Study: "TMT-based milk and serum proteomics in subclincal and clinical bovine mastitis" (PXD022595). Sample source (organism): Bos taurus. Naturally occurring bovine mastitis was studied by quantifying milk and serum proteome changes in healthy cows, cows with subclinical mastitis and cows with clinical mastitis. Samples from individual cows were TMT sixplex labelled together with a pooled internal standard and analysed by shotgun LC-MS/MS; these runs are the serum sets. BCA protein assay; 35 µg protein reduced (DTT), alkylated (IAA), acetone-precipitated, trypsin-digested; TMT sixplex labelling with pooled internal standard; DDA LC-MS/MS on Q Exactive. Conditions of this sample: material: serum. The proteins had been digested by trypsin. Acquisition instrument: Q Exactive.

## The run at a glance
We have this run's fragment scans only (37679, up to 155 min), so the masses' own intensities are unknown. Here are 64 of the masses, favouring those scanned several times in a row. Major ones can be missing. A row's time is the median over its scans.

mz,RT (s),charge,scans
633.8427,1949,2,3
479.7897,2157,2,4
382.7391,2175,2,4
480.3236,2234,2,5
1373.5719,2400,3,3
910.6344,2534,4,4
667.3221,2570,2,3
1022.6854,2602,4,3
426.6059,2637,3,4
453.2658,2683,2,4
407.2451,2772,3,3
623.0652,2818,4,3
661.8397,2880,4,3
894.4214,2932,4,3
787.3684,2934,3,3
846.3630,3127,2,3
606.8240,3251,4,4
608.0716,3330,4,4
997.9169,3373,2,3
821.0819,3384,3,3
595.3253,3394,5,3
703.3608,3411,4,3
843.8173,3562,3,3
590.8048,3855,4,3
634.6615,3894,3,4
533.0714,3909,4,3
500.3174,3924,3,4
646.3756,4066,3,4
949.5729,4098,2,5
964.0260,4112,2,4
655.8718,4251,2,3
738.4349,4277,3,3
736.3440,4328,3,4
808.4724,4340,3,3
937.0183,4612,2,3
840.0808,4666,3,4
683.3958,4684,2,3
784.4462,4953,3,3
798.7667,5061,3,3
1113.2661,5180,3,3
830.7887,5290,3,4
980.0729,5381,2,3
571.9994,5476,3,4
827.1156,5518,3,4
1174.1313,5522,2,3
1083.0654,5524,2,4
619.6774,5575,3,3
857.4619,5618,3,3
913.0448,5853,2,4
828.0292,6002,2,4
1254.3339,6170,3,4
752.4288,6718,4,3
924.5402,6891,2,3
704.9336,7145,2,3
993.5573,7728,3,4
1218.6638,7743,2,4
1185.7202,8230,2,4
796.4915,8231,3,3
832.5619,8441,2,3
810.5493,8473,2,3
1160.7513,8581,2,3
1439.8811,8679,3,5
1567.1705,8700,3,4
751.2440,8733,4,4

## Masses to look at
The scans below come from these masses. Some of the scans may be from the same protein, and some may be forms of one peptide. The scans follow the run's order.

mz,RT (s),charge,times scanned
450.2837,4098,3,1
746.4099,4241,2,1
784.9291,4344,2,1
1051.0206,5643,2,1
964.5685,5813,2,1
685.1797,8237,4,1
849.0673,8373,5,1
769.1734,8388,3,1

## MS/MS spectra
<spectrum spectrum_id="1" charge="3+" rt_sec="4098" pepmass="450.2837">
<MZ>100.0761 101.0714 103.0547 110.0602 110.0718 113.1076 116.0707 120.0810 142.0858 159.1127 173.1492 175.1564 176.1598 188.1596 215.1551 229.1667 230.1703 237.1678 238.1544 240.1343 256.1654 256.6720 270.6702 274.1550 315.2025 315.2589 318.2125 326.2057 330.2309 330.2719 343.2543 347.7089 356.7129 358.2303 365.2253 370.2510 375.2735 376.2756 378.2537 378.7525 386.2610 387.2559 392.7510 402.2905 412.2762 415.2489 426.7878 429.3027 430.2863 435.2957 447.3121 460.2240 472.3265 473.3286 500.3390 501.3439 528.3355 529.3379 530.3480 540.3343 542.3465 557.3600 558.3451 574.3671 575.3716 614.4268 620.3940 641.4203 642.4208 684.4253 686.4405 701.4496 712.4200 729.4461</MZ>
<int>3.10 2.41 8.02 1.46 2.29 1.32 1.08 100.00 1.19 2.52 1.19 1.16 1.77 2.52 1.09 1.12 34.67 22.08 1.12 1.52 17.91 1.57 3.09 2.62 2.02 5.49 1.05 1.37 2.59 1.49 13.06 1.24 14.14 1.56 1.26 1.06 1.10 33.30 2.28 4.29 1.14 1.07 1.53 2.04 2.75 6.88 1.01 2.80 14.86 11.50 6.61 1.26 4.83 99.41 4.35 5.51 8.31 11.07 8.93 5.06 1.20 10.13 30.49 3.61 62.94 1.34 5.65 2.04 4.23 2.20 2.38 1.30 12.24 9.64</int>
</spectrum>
Best hit: [TMT6plex]-ISELGFPK[TMT6plex], fairly high
Protein: Collagenase 3 (MMP13, O77656)
Assignments: 120.0810 is immonium F; 473.3286 is y2; 230.1703 is tag ion; 376.2756 is y1; 237.1678 is y2 2+; 430.2863 is b2; 343.2543 is b1; 620.3940 is y3; 315.2589 is a1; 412.2762 is b2-H2O; 402.2905 is a2

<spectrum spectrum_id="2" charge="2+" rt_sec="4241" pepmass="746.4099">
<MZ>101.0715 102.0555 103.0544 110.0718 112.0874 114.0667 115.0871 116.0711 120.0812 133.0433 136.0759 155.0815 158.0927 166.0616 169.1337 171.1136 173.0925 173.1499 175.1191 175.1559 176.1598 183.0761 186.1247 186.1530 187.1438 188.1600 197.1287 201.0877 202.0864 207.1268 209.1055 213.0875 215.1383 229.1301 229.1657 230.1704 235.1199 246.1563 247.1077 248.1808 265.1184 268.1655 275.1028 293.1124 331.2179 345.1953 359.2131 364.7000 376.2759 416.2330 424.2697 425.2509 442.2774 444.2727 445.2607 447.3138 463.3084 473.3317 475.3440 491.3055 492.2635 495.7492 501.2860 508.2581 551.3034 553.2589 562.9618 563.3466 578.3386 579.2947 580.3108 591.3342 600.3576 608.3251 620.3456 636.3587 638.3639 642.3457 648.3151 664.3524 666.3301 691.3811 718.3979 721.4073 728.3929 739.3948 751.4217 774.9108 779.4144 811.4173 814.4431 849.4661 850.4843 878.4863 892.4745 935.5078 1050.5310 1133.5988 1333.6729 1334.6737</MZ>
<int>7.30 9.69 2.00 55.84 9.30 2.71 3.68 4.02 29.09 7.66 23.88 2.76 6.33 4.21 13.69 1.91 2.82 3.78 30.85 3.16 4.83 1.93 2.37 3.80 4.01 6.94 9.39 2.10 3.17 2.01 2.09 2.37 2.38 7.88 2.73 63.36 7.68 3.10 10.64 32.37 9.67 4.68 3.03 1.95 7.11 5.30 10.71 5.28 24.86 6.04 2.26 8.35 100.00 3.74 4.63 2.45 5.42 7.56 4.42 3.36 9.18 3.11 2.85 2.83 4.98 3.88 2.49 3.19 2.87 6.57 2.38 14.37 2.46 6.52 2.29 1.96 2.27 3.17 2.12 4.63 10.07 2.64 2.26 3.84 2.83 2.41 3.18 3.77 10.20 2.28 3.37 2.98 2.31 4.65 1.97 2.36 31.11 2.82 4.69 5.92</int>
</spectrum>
Best hit: [TMT6plex]-EGYSLVGDPVAR, fairly high
Protein: Complement component C7 (C7, Q29RQ1)
Assignments: 442.2774 is y4; 230.1704 is tag ion; 1050.5310 is b8; 175.1191 is y1; 136.0759 is immonium Y; 359.2131 is b1; 779.4144 is b5; 666.3301 is b4; 102.0555 is immonium E; 112.0874 is immonium R-NH3; 425.2509 is y4-NH3; 229.1301 is y2-NH3; 331.2179 is a1; 579.2947 is b3; 158.0927 is y1-NH3; 416.2330 is b2; 551.3034 is a3; 268.1655 is int PVA; 878.4863 is b6; 751.4217 is a5; 246.1563 is y2; 1133.5988 is y11; 935.5078 is b7; 850.4843 is a6; 424.2697 is y4-H2O; 648.3151 is b4-H2O

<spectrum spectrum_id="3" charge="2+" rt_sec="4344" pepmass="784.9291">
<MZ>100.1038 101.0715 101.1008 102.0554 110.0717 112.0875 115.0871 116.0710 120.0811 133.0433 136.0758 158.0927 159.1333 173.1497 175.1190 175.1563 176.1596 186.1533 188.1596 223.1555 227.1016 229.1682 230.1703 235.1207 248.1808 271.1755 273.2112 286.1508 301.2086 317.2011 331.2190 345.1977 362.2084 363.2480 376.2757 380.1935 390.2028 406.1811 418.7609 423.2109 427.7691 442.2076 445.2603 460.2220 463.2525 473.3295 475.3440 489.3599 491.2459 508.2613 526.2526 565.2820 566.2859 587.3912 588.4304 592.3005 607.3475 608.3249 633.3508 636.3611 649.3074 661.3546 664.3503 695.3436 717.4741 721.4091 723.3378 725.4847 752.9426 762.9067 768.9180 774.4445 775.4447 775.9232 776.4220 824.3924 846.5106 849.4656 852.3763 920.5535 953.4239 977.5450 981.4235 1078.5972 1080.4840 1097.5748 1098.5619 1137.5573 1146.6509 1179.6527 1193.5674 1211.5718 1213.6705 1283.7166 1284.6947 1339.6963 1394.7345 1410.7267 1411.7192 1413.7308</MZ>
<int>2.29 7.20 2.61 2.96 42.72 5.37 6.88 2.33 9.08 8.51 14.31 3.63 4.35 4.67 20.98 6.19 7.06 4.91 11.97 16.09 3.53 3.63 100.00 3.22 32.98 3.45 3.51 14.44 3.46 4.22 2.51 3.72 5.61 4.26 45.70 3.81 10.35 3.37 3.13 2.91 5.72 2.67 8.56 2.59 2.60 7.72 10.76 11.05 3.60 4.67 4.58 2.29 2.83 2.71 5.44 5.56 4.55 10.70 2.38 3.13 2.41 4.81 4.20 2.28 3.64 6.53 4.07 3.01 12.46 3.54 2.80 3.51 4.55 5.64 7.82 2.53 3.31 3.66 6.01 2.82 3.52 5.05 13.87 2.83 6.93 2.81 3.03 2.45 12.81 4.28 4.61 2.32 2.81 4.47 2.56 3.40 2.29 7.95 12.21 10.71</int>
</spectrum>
Best hit: [TMT6plex]-C[Carbamidomethyl]TTMEEVLK[TMT6plex], high
Protein: Complement component C7 (C7, Q29RQ1)
Assignments: 230.1703 is tag ion; 376.2757 is y1; 981.4235 is b6; 489.3599 is y2; 390.2028 is b1; 133.0433 is immonium C(cam); 776.4220 is parent-NH3 2+; 1080.4840 is b7; 852.3763 is b5; 775.9232 is parent-H2O 2+; 362.2084 is a1; 592.3005 is b3; 588.4304 is y3; 977.5450 is y6; 1193.5674 is b8; 1179.6527 is y8; 723.3378 is b4; 717.4741 is y4; 491.2459 is b2; 953.4239 is a6; 846.5106 is y5; 102.0554 is immonium E; 1078.5972 is y7; 463.2525 is a2; 695.3436 is a4

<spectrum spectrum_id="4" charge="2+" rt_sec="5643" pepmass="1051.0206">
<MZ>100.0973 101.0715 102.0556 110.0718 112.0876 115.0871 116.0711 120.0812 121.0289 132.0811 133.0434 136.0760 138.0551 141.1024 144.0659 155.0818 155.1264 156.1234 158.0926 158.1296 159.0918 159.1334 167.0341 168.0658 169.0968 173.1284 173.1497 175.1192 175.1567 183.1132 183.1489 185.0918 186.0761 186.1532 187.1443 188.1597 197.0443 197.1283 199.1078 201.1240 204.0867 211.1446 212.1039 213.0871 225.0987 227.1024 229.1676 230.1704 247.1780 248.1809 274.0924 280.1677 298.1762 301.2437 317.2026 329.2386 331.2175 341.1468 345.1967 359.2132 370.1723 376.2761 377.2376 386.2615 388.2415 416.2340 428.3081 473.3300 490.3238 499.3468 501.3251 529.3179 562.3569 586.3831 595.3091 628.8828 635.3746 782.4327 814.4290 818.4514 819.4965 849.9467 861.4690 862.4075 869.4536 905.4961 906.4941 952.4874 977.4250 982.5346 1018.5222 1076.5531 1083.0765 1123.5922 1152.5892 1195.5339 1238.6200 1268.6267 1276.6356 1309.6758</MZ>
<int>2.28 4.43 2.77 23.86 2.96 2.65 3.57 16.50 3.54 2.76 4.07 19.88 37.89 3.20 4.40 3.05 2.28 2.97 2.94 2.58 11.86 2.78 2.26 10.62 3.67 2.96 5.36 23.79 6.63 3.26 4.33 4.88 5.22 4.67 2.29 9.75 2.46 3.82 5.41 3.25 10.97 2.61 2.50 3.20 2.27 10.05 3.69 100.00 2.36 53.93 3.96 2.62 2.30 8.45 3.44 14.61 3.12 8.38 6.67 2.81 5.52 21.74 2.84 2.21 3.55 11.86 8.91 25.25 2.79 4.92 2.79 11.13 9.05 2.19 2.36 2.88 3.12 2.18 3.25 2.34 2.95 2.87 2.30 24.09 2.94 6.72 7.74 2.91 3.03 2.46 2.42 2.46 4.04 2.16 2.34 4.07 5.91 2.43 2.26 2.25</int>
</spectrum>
Best hit: [TMT6plex]-VVASGFDFAN[Deamidated]GISMSPDR via the M+1 peak, low
Protein: Paraoxonase (PON1, Q2KIW1), if the peptide is right
Assignments: 230.1704 is tag ion; 862.4075 is y8; 175.1192 is y1; 120.0812 is immonium F; 329.2386 is b1; 428.3081 is b2; 301.2437 is a1; 906.4941 is b7 13C; 905.4961 is b7; 1238.6200 is b10; 370.1723 is y3-NH3; 499.3468 is b3; 1195.5339 is y11; 977.4250 is y9; 112.0876 is immonium R-NH3; 158.0926 is y1-NH3; 586.3831 is b4; 1123.5922 is b9

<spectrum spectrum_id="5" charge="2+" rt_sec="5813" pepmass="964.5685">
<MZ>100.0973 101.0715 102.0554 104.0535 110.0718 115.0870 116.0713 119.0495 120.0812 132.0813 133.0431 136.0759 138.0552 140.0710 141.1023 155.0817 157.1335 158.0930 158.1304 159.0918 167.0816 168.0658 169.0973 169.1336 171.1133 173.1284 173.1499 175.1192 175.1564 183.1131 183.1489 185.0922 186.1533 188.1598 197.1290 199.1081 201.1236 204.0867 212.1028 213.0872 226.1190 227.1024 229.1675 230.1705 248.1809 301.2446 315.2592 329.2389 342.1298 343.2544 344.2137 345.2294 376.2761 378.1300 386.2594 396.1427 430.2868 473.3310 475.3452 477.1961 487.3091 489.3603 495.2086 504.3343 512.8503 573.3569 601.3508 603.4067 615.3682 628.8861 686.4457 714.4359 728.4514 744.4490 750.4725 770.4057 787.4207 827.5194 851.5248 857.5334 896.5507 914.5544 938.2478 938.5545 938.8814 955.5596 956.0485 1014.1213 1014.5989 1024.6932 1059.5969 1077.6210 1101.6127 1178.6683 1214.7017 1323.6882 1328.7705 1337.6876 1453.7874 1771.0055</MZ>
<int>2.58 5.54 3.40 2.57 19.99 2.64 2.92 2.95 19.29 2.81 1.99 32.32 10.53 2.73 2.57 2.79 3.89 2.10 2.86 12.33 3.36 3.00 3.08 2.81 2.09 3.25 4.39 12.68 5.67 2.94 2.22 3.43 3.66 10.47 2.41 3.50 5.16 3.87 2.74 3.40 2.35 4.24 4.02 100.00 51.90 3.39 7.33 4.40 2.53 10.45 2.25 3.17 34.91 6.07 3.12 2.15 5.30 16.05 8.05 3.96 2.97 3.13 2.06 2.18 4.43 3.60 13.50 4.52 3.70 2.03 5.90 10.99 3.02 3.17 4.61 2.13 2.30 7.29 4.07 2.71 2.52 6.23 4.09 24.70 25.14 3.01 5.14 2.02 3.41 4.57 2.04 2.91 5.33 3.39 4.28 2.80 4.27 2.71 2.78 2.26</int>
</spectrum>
Best hit: [TMT6plex]-LSGNILSYTFQVK[TMT6plex], high
Protein: Complement component C7 (C7, Q29RQ1)
Assignments: 230.1705 is tag ion; 376.2761 is y1; 136.0759 is immonium Y; 120.0812 is immonium F; 601.3508 is b4; 714.4359 is b5; 343.2544 is b1; 475.3452 is y2; 315.2592 is a1; 827.5194 is b6; 914.5544 is b7; 686.4457 is a5; 101.0715 is immonium Q; 1101.6127 is y7; 430.2868 is b2; 956.0485 is parent-NH3 2+; 750.4725 is y4; 603.4067 is y3; 1214.7017 is y8; 851.5248 is y5; 573.3569 is a4; 1178.6683 is b9; 955.5596 is parent-H2O 2+; 487.3091 is b3; 1077.6210 is b8; 1453.7874 is b11; 896.5507 is b7-H2O; 1059.5969 is b8-H2O

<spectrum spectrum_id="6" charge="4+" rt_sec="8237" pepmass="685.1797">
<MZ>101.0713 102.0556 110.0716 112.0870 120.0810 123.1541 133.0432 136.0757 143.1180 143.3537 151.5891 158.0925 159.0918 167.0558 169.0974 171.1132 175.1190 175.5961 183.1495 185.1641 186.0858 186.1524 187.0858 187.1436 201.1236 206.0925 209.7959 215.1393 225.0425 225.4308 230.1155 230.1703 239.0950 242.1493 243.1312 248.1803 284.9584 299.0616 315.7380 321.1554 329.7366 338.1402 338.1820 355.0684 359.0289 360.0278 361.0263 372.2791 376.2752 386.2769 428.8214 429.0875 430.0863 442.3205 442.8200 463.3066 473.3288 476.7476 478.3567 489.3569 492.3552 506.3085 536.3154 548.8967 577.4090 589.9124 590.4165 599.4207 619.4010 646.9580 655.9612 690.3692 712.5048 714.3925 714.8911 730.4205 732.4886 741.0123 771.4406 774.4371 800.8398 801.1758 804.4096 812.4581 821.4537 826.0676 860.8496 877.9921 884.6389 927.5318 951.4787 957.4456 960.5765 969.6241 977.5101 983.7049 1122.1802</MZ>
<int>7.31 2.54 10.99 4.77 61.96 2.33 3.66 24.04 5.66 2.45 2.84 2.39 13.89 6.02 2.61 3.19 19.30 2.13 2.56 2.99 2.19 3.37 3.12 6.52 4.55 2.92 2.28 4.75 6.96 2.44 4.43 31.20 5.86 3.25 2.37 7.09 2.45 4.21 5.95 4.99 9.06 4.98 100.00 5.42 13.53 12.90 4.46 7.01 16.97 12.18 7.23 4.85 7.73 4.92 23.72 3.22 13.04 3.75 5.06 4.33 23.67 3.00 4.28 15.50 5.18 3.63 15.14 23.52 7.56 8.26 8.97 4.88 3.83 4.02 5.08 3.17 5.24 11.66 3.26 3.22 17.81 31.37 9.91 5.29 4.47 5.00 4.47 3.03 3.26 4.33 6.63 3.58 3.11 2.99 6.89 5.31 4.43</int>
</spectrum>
Best hit: [TMT6plex]-AK[TMT6plex]LLVLTLLGLGLAFFRDYR, high
Protein: Paraoxonase (PON1, Q2KIW1)
Assignments: 338.1820 is y2; 120.0810 is immonium F; 801.1758 is b18 3+ 13C; 230.1703 is tag ion; 136.0757 is immonium Y; 442.8200 is b4 2+; 492.3552 is b5 2+; 599.4207 is b7 2+; 175.1190 is y1; 800.8398 is b18 3+; 548.8967 is b6 2+; 590.4165 is b7-H2O 2+; 386.2769 is b3 2+; 741.0123 is b10 2+; 329.7366 is b2 2+; 655.9612 is b8 2+; 646.9580 is b8-H2O 2+; 187.1436 is int LT-CO; 143.1180 is int LG-CO; 983.7049 is b5; 812.4581 is y14-H2O 2+; 714.8911 is y12 2+ 13C; 826.0676 is b12 2+; 321.1554 is y2-NH3; 112.0870 is immonium R-NH3; 215.1393 is int LT; 821.4537 is y14 2+; 927.5318 is y16 2+; 714.3925 is y12 2+; 712.5048 is b9 2+; 884.6389 is b4; 242.1493 is int GLA; 171.1132 is int LG; 877.9921 is y15 2+; 158.0925 is y1-NH3

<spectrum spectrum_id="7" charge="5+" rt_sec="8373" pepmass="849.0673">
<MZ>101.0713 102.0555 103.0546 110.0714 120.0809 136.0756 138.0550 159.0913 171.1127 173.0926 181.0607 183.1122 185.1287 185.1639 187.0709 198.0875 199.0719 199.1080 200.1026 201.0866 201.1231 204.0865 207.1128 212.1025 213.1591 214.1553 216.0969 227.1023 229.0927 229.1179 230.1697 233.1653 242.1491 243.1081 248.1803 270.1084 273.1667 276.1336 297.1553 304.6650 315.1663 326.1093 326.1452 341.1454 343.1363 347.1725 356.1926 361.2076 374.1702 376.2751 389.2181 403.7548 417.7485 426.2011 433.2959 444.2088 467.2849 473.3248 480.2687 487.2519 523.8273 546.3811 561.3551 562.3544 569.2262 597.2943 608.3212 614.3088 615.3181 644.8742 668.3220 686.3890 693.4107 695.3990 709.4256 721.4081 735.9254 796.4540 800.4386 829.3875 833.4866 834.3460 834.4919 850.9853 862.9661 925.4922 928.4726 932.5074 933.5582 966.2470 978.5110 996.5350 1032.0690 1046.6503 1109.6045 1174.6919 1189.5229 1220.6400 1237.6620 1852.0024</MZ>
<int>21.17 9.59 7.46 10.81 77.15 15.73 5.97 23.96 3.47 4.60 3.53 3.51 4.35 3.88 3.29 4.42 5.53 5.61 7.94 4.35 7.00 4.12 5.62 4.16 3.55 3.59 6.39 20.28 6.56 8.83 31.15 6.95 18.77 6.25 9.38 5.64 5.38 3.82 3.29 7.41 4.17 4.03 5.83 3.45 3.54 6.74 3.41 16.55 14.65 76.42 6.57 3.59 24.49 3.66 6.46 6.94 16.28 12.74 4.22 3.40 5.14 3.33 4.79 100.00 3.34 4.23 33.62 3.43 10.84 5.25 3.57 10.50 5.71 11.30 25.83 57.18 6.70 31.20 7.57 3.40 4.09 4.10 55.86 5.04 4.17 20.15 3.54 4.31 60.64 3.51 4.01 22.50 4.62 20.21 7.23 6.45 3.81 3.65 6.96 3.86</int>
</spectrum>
Best hit: [TMT6plex]-SYQLLVLQNTVEVAQFINNNPEFLQLAESFWK[TMT6plex], fairly high
Protein: Complement component C7 (C7, Q29RQ1)
Assignments: 562.3544 is y2; 120.0809 is immonium F; 376.2751 is y1; 933.5582 is b6; 721.4081 is b4; 834.4919 is b5; 608.3212 is b3; 796.4540 is y4; 230.1697 is tag ion; 709.4256 is y3; 159.0913 is immonium W; 996.5350 is y6; 101.0713 is immonium Q; 227.1023 is int PE; 1046.6503 is b7; 925.4922 is y5; 242.1491 is int QL; 136.0756 is immonium Y; 374.1702 is int PEF; 102.0555 is immonium E; 229.1179 is int VE; 200.1026 is int AQ; 1109.6045 is y7; 201.1231 is int TV; 1237.6620 is y8; 444.2088 is int NTVE; 347.1725 is int AQF; 389.2181 is int QFI; 229.0927 is int NN; 1174.6919 is b8; 216.0969 is int NT; 243.1081 is int QN; 326.1452 is int NNP; 693.4107 is a4; 199.1080 is int PE-CO; 273.1667 is y2-NH3 2+; 173.0926 is int AE-CO; 198.0875 is int NT-H2O; 185.1287 is int LA; 201.0866 is int AE; 480.2687 is b2; 315.1663 is int NTV; 212.1025 is int NP; 978.5110 is y6-H2O; 185.1639 is int LV-CO; 276.1336 is int QF; 1220.6400 is y8-NH3; 214.1553 is int QL-CO; 213.1591 is int LV; 343.1363 is int NNN; 183.1122 is int TV-H2O; 171.1127 is int VA; 341.1454 is int NPE; 356.1926 is int LQN; 487.2519 is int PEFL; 297.1553 is int NTV-H2O

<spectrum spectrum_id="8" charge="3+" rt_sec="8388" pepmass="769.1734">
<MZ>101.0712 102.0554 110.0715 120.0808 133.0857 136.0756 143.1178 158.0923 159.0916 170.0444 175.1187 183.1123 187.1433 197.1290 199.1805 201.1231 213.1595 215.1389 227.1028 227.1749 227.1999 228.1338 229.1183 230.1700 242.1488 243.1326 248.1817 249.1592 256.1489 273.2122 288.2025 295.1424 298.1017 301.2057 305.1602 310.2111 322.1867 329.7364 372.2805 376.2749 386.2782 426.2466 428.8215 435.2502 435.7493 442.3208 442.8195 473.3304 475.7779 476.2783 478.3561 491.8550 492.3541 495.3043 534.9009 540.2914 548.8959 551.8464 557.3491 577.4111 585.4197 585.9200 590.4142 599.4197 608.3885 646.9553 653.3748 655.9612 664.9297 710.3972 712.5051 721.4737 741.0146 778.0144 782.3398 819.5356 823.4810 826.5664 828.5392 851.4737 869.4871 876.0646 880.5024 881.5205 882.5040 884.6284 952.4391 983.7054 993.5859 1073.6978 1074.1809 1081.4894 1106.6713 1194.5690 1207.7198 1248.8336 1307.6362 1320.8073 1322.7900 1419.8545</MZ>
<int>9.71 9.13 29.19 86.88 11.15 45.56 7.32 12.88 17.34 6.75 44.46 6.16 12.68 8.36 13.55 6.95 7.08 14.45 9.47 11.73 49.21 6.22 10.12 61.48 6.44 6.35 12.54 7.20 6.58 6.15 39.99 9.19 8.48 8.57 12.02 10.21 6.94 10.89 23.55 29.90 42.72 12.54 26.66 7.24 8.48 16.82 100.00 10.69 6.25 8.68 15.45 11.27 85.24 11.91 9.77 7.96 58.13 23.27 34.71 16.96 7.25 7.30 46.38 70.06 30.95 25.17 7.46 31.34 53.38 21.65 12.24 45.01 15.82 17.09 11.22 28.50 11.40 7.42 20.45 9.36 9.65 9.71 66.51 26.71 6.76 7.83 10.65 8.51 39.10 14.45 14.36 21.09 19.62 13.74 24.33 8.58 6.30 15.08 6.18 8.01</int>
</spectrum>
Best hit: [TMT6plex]-AK[TMT6plex]LLVLTLLGLGLAFFR via the M+2 peak, high
Protein: Paraoxonase (PON1, Q2KIW1)
Assignments: 442.8195 is b4 2+; 120.0808 is immonium F; 492.3541 is b5 2+; 599.4197 is b7 2+; 880.5024 is y8; 230.1700 is tag ion; 548.8959 is b6 2+; 590.4142 is b7-H2O 2+; 175.1187 is y1; 386.2782 is b3 2+; 993.5859 is y9; 655.9612 is b8 2+; 646.9553 is b8-H2O 2+; 1207.7198 is y11; 710.3972 is y6; 1106.6713 is y10; 741.0146 is b10 2+; 1320.8073 is y12; 215.1389 is int LT; 199.1805 is int LL-CO; 158.0923 is y1-NH3; 187.1433 is int LT-CO; 712.5051 is b9 2+; 305.1602 is y2-NH3; 227.1749 is int LL; 823.4810 is y7; 329.7364 is b2 2+; 295.1424 is int FF; 301.2057 is b1; 983.7054 is b5; 197.1290 is int LT-H2O; 540.2914 is y4; 884.6284 is b4; 653.3748 is y5; 213.1595 is int LV; 322.1867 is y2; 242.1488 is int GLA; 228.1338 is int GLG; 273.2122 is a1

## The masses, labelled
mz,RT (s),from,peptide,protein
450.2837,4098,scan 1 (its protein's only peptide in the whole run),[TMT6plex]-ISELGFPK[TMT6plex],MMP13 (rests on one peptide)
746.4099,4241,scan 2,[TMT6plex]-EGYSLVGDPVAR,C7
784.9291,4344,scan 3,[TMT6plex]-C[Carbamidomethyl]TTMEEVLK[TMT6plex],C7
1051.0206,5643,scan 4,[TMT6plex]-VVASGFDFAN[Deamidated]GISMSPDR via the M+1 peak (uncertain),"PON1, if the peptide is right"
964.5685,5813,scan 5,[TMT6plex]-LSGNILSYTFQVK[TMT6plex],C7
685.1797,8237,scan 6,[TMT6plex]-AK[TMT6plex]LLVLTLLGLGLAFFRDYR,PON1
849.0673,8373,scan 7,[TMT6plex]-SYQLLVLQNTVEVAQFINNNPEFLQLAESFWK[TMT6plex],C7
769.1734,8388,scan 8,[TMT6plex]-AK[TMT6plex]LLVLTLLGLGLAFFR via the M+2 peak,PON1

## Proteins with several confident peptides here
- Scans 2, 3, 5 and 7: 4 peptides of Complement component C7 (C7, Q29RQ1). These scans cover residues 179-191, 247-278, 353-361 and 601-612 of its 843 residues.
- Scans 6 and 8: 2 peptides of Paraoxonase (PON1, Q2KIW1). These scans cover residues 2-21 of its 355 residues. Scan 4 may belong here too.